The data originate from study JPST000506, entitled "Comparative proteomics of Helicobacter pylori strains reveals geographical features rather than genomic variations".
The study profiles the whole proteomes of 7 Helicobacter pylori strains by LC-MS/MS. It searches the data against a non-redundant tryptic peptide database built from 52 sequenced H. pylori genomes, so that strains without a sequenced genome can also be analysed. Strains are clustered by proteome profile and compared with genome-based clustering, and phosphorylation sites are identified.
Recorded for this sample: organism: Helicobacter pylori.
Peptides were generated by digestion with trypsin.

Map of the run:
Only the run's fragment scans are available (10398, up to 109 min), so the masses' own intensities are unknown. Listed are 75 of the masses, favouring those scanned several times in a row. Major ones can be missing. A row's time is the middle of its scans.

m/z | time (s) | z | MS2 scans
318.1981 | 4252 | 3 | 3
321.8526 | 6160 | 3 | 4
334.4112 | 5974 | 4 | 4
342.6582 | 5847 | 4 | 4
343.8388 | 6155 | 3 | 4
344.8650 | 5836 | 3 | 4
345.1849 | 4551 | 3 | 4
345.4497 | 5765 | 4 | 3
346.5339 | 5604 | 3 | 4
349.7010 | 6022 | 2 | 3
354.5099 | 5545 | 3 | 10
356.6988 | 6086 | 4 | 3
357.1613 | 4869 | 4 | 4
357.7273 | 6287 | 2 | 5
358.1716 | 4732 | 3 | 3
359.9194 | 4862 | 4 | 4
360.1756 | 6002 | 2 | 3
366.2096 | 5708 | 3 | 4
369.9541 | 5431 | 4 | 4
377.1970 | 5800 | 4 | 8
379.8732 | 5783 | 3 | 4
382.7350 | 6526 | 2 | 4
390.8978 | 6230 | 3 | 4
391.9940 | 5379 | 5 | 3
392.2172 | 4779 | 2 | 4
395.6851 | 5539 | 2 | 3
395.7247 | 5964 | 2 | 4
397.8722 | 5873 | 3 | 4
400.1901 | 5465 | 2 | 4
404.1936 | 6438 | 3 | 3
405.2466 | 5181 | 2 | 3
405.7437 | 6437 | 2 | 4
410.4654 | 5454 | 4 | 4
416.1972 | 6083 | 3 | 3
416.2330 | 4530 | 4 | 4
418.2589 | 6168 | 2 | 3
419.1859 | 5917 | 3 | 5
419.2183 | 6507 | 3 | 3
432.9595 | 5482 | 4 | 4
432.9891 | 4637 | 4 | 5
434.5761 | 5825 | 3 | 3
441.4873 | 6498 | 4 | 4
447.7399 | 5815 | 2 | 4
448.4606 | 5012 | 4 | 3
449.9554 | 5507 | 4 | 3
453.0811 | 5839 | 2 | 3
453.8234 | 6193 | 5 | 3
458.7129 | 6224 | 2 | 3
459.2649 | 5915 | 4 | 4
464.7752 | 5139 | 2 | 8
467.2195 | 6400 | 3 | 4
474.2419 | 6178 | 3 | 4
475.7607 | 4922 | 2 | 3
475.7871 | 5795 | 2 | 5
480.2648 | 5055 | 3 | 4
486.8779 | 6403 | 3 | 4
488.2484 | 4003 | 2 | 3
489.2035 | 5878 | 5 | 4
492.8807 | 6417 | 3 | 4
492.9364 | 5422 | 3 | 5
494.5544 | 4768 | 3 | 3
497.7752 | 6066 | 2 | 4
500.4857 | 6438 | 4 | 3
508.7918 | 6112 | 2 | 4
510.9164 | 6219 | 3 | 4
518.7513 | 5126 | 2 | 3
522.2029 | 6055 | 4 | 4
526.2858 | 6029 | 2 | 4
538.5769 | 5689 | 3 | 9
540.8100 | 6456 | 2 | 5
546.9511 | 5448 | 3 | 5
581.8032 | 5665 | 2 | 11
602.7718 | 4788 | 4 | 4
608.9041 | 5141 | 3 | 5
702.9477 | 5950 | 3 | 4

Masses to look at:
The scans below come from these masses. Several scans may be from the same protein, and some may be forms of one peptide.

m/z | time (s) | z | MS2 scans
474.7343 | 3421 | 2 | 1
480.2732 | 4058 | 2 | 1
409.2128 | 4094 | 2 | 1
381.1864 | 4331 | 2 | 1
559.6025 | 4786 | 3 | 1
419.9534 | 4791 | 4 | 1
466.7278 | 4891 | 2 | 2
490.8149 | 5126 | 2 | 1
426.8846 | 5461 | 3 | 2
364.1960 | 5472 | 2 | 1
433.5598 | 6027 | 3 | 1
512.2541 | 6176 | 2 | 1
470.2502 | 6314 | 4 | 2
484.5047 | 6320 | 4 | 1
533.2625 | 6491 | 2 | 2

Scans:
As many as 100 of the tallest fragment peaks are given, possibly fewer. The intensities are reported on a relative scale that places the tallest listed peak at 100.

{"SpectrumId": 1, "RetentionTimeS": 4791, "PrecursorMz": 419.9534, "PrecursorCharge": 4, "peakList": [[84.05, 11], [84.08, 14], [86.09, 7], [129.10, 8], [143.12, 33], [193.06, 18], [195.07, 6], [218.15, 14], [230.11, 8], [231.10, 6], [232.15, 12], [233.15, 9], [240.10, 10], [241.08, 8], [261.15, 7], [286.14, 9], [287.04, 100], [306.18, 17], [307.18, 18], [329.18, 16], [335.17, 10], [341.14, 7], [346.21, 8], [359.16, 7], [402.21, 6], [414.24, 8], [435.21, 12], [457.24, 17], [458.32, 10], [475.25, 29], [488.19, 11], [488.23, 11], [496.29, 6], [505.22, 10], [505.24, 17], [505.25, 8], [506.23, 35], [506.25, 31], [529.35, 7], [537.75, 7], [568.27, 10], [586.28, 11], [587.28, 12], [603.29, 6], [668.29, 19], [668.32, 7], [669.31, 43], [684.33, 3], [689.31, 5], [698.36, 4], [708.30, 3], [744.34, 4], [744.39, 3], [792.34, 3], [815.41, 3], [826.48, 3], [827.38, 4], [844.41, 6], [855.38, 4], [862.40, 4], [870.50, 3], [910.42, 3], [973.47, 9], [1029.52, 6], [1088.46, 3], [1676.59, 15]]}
What it could be:
1. EQESIKEETQEQAK 99%
Interpreted peaks:
mz,ion
84.05,imm(E-H2O)
84.08,imm(K-NH3)
86.09,imm(L/I)
129.10,y1-H2O
218.15,y2
230.11,a2
240.10,b2-H2O
241.08,b2-NH3
329.18,y3-NH3
346.21,y3
359.16,a3
457.24,y4-H2O
475.25,y4
488.19,int EETQ
488.23,int KEET
537.75,b9++
586.28,y5-NH3
587.28,b5
603.29,y5
698.36,b6-NH3
815.41,y7-H2O
827.38,b7-NH3
844.41,b7
973.47,b8

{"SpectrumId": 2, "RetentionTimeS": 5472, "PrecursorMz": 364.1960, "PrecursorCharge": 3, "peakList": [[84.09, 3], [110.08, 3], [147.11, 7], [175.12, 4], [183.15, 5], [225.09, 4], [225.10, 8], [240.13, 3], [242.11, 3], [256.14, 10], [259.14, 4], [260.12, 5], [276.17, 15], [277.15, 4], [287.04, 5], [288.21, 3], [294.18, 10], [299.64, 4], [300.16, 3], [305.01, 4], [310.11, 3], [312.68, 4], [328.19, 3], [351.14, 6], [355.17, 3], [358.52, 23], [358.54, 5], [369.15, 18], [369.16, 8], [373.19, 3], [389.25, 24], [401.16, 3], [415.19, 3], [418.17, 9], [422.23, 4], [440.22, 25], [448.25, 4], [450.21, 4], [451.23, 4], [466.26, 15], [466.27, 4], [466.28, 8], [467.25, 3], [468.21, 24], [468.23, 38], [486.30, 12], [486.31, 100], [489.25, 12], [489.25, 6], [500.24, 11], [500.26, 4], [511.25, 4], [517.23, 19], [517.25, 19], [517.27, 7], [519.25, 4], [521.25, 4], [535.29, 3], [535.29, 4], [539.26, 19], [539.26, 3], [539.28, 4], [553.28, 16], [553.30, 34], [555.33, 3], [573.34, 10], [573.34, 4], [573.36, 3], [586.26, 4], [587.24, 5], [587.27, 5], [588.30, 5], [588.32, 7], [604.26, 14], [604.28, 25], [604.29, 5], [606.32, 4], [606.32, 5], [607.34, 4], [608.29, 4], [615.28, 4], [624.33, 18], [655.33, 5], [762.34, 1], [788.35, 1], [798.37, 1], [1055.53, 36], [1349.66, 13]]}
What it could be: no peptide assigned

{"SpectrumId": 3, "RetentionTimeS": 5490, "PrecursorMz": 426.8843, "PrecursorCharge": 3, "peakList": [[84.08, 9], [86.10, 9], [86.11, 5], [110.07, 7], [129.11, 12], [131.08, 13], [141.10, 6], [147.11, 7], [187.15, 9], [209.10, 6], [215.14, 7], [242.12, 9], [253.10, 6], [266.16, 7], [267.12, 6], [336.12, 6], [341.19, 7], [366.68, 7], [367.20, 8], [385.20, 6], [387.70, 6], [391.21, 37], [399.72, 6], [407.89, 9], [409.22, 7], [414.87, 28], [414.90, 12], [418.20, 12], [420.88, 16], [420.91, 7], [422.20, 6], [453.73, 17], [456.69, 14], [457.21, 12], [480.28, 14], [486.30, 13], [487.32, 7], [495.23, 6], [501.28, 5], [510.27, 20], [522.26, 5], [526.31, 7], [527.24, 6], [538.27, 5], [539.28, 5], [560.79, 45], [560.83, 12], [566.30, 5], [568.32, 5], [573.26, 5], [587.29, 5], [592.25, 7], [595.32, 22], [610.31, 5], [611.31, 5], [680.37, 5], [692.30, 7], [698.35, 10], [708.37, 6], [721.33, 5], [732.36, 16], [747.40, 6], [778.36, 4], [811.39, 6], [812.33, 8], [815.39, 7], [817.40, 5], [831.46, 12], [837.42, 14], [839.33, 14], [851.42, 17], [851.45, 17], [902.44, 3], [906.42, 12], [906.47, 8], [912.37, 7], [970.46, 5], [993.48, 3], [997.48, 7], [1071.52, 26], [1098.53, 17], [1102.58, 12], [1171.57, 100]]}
What it could be:
1. GTTIAHDIEH[Carbamidomethyl]K 45%
2. GTTIAHD[Carbamidomethyl]IEHK 20%
3. GTTIAH[Carbamidomethyl]DIEHK 5%
Interpreted peaks for the leading candidate:
mz,ion
84.08,imm(K-NH3)
86.10,imm(L/I)
110.07,imm(H)
131.08,a2
147.11,y1
242.12,b3-H2O
341.19,y2
418.20,y6++
420.88,p-H2O+++
453.73,y7++
510.27,y8++
560.79,y9++
566.30,y4-NH3
611.31,y10++
698.35,y5
817.40,y6-H2O
906.42,y7
1102.58,y9-H2O

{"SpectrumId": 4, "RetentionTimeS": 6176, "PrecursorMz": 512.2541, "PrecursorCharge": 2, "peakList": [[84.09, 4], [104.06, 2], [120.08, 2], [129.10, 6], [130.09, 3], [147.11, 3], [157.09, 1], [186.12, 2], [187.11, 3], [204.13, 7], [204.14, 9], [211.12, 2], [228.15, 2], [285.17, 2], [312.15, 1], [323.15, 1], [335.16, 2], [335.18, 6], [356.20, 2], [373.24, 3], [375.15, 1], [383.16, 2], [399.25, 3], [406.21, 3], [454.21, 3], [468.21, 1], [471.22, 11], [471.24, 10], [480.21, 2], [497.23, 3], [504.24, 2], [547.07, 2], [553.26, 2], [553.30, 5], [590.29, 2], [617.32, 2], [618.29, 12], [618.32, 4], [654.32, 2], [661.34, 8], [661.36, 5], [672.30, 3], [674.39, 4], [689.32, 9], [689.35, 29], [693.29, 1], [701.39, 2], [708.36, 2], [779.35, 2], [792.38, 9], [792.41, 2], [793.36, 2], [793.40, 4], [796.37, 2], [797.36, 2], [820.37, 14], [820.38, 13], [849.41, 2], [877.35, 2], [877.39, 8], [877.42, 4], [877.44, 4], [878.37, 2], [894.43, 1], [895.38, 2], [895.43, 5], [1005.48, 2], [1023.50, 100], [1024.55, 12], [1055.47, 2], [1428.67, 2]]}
What it could be:
1. ARQDFAMGK 99%
Interpreted peaks:
mz,ion
120.08,imm(F)
129.10,y1-H2O
130.09,y1-NH3
147.11,y1
186.12,y2-H2O
187.11,y2-NH3
204.14,y2
211.12,b2-NH3
228.15,b2
335.18,y3
356.20,b3
406.21,y4
454.21,b4-NH3
468.21,y8-NH3++
471.22,b4
553.30,y5
618.29,b5
661.34,a6
672.30,b6-NH3
689.35,b6
779.35,y7-NH3
792.38,a7
796.37,y7
820.38,b7
849.41,a8
877.39,b8
1023.50,p

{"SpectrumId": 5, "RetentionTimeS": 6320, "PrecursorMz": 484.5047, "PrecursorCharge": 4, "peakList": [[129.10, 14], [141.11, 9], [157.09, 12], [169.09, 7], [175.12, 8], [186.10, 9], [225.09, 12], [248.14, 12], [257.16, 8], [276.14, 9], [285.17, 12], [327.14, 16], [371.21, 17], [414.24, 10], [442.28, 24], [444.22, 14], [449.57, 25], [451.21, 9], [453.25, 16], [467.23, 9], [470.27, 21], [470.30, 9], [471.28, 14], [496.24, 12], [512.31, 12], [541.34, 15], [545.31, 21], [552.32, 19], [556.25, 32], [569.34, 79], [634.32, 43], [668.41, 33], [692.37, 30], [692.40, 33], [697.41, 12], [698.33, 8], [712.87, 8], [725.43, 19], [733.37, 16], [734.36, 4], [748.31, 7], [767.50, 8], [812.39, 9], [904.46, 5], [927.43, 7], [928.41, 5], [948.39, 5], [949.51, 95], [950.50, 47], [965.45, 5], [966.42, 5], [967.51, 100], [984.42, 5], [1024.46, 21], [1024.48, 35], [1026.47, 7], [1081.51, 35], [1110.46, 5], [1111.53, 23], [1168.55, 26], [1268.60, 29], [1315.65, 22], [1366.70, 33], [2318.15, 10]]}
What it could be:
1. [Carbamidomethyl]-KNAVVVGVSPDNAQSHQK 40%
2. K[Carbamidomethyl]NAVVVGVSPDNAQSHQK 20%
Interpreted peaks for the leading candidate:
mz,ion
129.10,y1-H2O
257.16,y2-H2O
285.17,b5++
371.21,b3
442.28,a4
453.25,b4-NH3
470.27,b4
471.28,b4 iso1
541.34,a5
552.32,b5-NH3
556.25,y10++
569.34,b5
634.32,y12++
668.41,b6
725.43,b7
733.37,y14++
812.39,y7
927.43,y8
1024.48,y9
1111.53,y10
1366.70,y13

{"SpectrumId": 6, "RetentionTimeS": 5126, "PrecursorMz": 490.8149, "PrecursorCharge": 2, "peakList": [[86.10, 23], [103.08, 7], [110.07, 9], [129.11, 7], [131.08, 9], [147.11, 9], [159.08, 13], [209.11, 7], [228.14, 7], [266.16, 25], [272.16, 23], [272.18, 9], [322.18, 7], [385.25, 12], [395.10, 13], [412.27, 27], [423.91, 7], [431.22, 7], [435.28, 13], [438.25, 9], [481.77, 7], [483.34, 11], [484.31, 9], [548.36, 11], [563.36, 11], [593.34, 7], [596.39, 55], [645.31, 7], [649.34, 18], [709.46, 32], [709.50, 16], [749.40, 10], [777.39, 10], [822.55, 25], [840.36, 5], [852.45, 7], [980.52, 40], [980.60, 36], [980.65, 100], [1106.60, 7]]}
What it could be:
1. SALLLAHKK 50%
2. SAILLAHKK 50%
Interpreted peaks for the leading candidate:
mz,ion
110.07,imm(H)
131.08,a2
147.11,y1
159.08,b2
272.16,b3
385.25,b4
412.27,y3
596.39,y5
709.46,y6
822.55,y7

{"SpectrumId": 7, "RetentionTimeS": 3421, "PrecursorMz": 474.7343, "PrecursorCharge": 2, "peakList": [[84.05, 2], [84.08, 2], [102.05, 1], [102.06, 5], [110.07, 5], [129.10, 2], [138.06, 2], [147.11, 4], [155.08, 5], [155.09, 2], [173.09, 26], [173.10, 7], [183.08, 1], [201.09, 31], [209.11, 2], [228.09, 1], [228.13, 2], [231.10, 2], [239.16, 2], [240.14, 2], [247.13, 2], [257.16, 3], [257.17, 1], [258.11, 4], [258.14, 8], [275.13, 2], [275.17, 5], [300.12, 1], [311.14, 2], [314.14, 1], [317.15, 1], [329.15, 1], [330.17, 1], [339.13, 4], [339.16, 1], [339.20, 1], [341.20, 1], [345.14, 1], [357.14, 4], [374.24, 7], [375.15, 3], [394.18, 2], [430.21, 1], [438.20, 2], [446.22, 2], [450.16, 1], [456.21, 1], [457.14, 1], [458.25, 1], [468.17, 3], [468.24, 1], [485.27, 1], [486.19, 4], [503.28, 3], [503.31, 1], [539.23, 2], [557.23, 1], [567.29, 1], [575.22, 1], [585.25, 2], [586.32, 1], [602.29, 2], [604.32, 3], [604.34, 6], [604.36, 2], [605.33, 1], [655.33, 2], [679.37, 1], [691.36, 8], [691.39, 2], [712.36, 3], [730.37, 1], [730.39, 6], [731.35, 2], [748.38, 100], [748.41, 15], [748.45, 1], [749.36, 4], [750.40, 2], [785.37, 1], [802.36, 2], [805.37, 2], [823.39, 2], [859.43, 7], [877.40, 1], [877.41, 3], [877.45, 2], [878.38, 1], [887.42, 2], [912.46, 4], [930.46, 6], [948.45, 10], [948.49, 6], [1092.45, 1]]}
What it could be:
1. AEGSTEVQK 99%
Interpreted peaks:
mz,ion
84.08,imm(K-NH3)
129.10,y1-H2O
147.11,y1
173.09,a2
183.08,b2-H2O
201.09,b2
228.13,int VQ
231.10,int TE
257.16,y2-H2O
258.11,b3
258.14,y2-NH3
275.17,y2
317.15,a4
330.17,int TEV
345.14,b4
374.24,y3
375.15,int EGST
430.21,y8-H2O++
485.27,y4-H2O
503.28,y4
557.23,b6-H2O
575.22,b6
586.32,y5-H2O
604.34,y5
605.33,y5 iso1
691.36,y6
730.37,y7-H2O
731.35,y7-NH3
748.38,y7
802.36,b8
859.43,y8-H2O
877.41,y8
948.45,p

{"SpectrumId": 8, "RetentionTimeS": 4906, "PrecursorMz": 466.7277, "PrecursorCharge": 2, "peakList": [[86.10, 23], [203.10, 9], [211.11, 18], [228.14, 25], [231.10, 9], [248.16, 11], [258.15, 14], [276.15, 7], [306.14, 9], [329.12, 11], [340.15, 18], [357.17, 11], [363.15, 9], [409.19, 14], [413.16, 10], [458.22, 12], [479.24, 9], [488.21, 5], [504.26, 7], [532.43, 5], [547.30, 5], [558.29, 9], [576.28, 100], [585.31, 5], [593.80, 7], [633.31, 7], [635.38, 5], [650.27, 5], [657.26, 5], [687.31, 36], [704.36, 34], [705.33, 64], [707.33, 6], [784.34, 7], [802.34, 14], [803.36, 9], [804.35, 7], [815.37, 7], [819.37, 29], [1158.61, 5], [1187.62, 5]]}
What it could be:
1. LNEPC[Carbamidomethyl]ATK 99%
Interpreted peaks:
mz,ion
211.11,b2-NH3
228.14,b2
248.16,y2
329.12,int PC[Carbamidomethyl]A
340.15,b3-NH3
357.17,b3
458.22,p-NH3++
479.24,y4
558.29,y5-H2O
576.28,y5
687.31,y6-H2O
705.33,y6
802.34,y7-NH3
819.37,y7

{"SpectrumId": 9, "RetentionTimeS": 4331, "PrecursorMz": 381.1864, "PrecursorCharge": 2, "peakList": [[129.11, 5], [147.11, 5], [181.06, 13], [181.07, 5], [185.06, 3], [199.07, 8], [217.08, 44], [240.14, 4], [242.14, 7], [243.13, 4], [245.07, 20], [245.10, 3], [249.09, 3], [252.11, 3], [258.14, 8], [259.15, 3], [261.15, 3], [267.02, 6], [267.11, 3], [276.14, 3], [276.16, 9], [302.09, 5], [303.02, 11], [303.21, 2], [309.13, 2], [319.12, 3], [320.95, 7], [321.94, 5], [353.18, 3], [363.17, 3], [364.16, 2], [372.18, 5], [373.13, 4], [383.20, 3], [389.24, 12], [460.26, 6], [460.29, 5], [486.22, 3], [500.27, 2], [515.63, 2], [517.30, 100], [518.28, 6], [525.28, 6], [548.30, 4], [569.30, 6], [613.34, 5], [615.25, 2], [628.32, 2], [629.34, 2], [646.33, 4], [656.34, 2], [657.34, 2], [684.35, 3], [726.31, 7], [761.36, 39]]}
What it could be:
1. DEGALEK 99%
Interpreted peaks:
mz,ion
147.11,y1
217.08,a2
242.14,int GAL
243.13,int LE
245.07,b2
258.14,y2-H2O
259.15,y5++
276.16,y2
302.09,b3
372.18,p-H2O++
373.13,b4
389.24,y3
460.26,y4
486.22,b5
500.27,y5-NH3
517.30,y5
615.25,b6
628.32,y6-H2O
629.34,y6-NH3
646.33,y6
761.36,p

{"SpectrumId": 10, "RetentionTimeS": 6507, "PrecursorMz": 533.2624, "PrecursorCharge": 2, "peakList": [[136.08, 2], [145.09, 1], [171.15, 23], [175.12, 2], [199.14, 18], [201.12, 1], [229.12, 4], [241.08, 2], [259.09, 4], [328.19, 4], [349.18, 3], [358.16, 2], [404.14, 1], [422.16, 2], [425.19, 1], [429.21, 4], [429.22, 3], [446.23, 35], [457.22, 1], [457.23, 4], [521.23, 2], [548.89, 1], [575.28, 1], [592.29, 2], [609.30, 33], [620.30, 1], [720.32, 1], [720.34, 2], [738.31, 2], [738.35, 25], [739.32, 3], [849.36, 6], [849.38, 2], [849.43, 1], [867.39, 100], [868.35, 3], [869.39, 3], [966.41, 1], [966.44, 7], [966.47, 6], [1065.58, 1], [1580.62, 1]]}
What it could be:
1. VVEEYPSSR 99%
Interpreted peaks:
mz,ion
136.08,imm(Y)
171.15,a2
175.12,y1
199.14,b2
201.12,int VE-CO
229.12,int VE
241.08,int EE-H2O
259.09,int EE
328.19,b3
349.18,y3
358.16,int VEE
422.16,int EEY
425.19,y7-H2O++
429.21,y4-NH3
446.23,y4
457.23,b4
521.23,int VEEY
592.29,y5-NH3
609.30,y5
620.30,b5
720.34,y6-H2O
738.35,y6
849.36,y7-H2O
867.39,y7
966.44,y8

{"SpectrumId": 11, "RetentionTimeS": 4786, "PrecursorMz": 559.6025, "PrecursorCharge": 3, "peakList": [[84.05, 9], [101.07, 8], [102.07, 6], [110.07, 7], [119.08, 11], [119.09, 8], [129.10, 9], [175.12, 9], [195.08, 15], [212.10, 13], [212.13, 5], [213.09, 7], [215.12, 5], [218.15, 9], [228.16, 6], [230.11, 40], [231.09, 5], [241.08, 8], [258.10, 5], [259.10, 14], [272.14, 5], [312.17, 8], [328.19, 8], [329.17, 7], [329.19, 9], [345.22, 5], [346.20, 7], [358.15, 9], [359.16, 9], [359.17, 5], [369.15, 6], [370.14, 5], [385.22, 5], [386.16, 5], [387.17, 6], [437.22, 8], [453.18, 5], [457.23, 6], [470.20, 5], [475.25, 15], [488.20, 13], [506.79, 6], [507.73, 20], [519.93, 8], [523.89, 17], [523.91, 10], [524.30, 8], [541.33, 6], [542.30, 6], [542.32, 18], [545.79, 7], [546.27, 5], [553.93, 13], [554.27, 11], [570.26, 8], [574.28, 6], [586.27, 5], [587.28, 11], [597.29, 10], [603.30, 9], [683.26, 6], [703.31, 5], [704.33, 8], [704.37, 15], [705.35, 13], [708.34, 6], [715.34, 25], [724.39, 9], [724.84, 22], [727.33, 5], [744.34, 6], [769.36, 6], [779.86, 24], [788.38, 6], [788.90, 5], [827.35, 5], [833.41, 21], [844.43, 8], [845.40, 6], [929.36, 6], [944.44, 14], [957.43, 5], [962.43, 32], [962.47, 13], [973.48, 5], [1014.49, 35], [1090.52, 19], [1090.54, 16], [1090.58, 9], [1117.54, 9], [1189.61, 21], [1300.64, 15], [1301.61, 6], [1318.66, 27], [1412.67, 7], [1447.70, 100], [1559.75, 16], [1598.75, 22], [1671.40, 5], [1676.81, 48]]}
Same neutral mass as scan 1, at another charge and at about the same time. Recurring here: that scan's b5, b8, y2, y3, y4 and y5.
What it could be:
1. EQESIKEETQEQAK 99%
Interpreted peaks:
mz,ion
101.07,y2-NH3++
129.10,y1-H2O
218.15,y2
230.11,a2
241.08,b2-NH3
258.10,b2
329.17,y3-NH3
346.20,y3
359.16,a3
369.15,b3-H2O
386.16,int QEQ
387.17,b3
457.23,y4-H2O
475.25,y4
488.20,int EETQ
553.93,p-NH3+++
570.26,b5-NH3
586.27,y5-NH3
587.28,b5
603.30,y5
704.37,y6
715.34,b6
827.35,b7-NH3
833.41,y7
844.43,b7
944.44,y8-H2O
962.43,y8
973.48,b8
1090.54,y9
1676.81,p

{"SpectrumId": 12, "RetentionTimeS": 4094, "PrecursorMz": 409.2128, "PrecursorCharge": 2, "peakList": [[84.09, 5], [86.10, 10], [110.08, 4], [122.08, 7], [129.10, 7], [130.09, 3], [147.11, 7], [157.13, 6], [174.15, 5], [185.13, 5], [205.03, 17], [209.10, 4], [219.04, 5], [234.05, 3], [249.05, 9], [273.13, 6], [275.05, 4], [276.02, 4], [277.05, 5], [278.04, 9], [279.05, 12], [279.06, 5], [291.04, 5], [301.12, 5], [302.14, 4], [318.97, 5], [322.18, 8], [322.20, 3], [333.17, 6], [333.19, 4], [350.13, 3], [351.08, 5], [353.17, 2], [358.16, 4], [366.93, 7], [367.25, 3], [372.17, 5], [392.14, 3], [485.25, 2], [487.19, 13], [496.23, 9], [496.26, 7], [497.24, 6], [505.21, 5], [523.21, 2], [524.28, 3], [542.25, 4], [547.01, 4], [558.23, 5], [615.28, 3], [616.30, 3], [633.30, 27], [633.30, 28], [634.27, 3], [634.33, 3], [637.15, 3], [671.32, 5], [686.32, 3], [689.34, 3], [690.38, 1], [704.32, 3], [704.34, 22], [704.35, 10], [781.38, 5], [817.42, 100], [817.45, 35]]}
What it could be:
1. LAHYGEK 99%
Interpreted peaks:
mz,ion
86.10,imm(L/I)
129.10,y1-H2O
130.09,y1-NH3
147.11,y1
157.13,a2
185.13,b2
322.18,b3
333.19,y3
350.13,int YGE
358.16,int HYG
372.17,int AHY
485.25,b4
487.19,int HYGE
496.23,y4
524.28,b5-H2O
542.25,b5
615.28,y5-H2O
633.30,y5
671.32,b6
686.32,y6-H2O
704.34,y6
817.42,p

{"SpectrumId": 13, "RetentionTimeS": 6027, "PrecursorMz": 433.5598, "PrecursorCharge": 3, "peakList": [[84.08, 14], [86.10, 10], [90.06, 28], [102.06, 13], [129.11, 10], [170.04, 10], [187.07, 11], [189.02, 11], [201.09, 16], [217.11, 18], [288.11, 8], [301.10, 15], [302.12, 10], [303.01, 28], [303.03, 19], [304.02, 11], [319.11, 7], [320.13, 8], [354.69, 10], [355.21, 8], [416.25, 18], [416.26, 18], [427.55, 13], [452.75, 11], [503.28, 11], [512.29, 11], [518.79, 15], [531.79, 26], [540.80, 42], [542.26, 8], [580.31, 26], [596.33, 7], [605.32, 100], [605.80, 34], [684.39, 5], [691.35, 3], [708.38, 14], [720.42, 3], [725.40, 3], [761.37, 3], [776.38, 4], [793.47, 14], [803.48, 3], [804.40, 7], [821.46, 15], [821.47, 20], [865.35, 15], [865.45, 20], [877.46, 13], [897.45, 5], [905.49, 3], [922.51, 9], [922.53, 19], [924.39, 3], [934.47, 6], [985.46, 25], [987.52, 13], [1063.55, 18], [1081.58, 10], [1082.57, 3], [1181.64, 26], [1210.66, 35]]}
What it could be:
1. KGVSAHQITTGEA 99%
Interpreted peaks:
mz,ion
84.08,imm(K-NH3)
86.10,imm(L/I)
90.06,y1
187.07,int GE
201.09,y2-H2O
354.69,b7++
452.75,b9-H2O++
503.28,b10-H2O++
512.29,b10++
531.79,b11-H2O++
540.80,b11++
596.33,b12-H2O++
605.32,b12++
691.35,b7-NH3
708.38,b7
793.47,a8
821.46,b8
905.49,b9-NH3
922.51,b9
1063.55,b11-NH3

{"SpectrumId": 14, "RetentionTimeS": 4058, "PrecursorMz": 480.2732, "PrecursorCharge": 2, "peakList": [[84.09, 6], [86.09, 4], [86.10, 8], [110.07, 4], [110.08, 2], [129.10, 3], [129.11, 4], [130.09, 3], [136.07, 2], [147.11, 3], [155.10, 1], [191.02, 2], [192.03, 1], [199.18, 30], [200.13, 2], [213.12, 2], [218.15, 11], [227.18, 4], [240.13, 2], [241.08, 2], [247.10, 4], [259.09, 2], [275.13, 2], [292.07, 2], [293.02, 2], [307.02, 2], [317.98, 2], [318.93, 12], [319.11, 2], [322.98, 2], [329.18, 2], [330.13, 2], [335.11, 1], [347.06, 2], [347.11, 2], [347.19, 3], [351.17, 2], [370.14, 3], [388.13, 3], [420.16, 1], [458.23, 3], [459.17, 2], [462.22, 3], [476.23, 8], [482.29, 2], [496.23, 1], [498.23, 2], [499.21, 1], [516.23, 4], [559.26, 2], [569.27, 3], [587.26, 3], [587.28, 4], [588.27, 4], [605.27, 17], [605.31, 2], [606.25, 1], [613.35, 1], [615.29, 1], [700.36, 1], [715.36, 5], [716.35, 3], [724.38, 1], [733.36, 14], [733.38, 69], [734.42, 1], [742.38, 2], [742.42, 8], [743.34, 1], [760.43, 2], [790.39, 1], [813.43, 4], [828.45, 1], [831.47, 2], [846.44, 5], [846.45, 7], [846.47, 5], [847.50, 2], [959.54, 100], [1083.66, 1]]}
What it could be:
1. LIKEEEAK 99%
Interpreted peaks:
mz,ion
86.09,imm(L/I)
130.09,y1-NH3
147.11,y1
199.18,a2
218.15,y2
227.18,b2
241.08,int EE-H2O
259.09,int EE
329.18,y3-H2O
330.13,int EEA
347.19,y3
388.13,int EEE
458.23,y4-H2O
459.17,int EEEA
476.23,y4
516.23,int KEEE
587.26,y5-H2O
605.27,y5
613.35,b5
715.36,y6-H2O
716.35,y6-NH3
724.38,b6-H2O
733.38,y6
813.43,b7
828.45,y7-H2O
846.45,y7
959.54,p

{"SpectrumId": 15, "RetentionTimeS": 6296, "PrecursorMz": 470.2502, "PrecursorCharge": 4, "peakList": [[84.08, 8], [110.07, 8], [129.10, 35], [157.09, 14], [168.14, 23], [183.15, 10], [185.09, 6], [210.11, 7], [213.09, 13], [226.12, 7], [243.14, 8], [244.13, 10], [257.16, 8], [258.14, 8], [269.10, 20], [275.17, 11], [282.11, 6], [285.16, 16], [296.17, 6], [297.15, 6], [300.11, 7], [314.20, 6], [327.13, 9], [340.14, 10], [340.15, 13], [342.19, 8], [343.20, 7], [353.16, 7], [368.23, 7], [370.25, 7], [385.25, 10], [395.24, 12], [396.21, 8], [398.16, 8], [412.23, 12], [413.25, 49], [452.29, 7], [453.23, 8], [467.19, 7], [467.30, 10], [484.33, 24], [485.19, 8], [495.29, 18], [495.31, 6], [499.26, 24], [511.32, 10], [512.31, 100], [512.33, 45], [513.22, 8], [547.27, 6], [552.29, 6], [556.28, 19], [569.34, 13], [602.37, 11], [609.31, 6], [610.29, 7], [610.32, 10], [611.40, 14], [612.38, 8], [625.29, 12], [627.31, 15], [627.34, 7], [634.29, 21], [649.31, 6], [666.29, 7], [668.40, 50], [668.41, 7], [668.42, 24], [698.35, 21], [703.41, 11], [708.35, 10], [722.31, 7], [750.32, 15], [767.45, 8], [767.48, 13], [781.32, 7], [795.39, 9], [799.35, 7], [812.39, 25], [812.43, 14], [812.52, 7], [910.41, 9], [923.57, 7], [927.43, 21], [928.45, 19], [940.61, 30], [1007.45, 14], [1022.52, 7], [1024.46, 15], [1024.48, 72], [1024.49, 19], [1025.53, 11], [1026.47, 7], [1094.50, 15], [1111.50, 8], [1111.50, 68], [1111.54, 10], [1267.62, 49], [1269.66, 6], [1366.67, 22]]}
What it could be:
1. KNAVVVGVSPDNAQSHQK 99%
Interpreted peaks:
mz,ion
84.08,imm(K-NH3)
110.07,imm(H)
129.10,y1-H2O
157.09,int VG
213.09,int PD
226.12,b2-NH3
243.14,b2
244.13,int GVS
257.16,y2-H2O
258.14,y2-NH3
275.17,y2
282.11,int SPD-H2O
285.16,int NAV
296.17,b3-H2O
297.15,b3-NH3
300.11,int SPD
327.13,int PDN
343.20,int VGVS
353.16,int QSH
395.24,b4-H2O
396.21,b4-NH3
398.16,int PDNA
412.23,y3
413.25,b4
484.33,a5
495.29,b5-NH3
499.26,y4
512.31,b5
547.27,y10-H2O++
556.28,y10++
609.31,y5-H2O
610.29,y5-NH3
611.40,b6
625.29,y12-H2O++
627.31,y5
634.29,y12++
668.41,b7
698.35,y6
767.48,b8
795.39,y7-NH3
812.39,y7
910.41,y8-NH3
927.43,y8
928.45,y8 iso1
1007.45,y9-NH3
1024.48,y9
1094.50,y10-NH3
1111.50,y10
1267.62,y12
1366.67,y13

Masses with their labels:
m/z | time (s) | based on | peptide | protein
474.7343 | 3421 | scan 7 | AEGSTEVQK | Outer membrane protein (A0ABD4B4A8)
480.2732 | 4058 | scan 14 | LIKEEEAK | HP_0232 (or a close relative)
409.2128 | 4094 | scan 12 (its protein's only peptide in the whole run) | LAHYGEK | rnj (rests on one peptide)
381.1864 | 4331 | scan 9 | DEGALEK | hypB
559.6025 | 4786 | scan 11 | EQESIKEETQEQAK | Poly E-rich protein (A0AAE7P663)
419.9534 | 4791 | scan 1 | EQESIKEETQEQAK | Poly E-rich protein (A0AAE7P663)
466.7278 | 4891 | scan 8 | LNEPC[Carbamidomethyl]ATK | Outer membrane protein (A0ABD4B4A8)
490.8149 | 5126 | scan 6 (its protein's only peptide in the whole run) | SALLLAHKK (I or L uncertain) | SH3 domain-containing protein (A0A7K1NZ34) (rests on one peptide)
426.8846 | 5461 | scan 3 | GTTIAHDIEH[Carbamidomethyl]K (only a guess) | rpsE, if the peptide is right
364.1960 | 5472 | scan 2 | not assigned | -
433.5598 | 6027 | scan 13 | KGVSAHQITTGEA | hypB
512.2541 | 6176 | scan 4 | ARQDFAMGK | edd
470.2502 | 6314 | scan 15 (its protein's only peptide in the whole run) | KNAVVVGVSPDNAQSHQK | Putative peroxiredoxin bcp (A0A083YDS9) (rests on one peptide)
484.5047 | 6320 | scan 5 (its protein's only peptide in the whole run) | [Carbamidomethyl]-KNAVVVGVSPDNAQSHQK (only a guess) | Putative peroxiredoxin bcp (A0A083YDS9), if the peptide is right (rests on one peptide)
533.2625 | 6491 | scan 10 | VVEEYPSSR | HP_0232 (or a close relative)

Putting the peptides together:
- Scans 7 and 8: 2 peptides of Outer membrane protein (AM496_06810, A0ABD4B4A8). These scans cover residues 23-31 and 138-145 of its 270 residues.
- Scans 9 and 13: 2 peptides of Hydrogenase/urease maturation factor HypB (hypB, O25560). These scans cover residues 93-105 and 122-128 of its 242 residues.
- Scans 10 and 14: 2 peptides of UPF0323 lipoprotein HP_0232 (HP_0232, O25018). These scans cover residues 64-72 and 95-102 of its 215 residues. Each could also come from a close relative.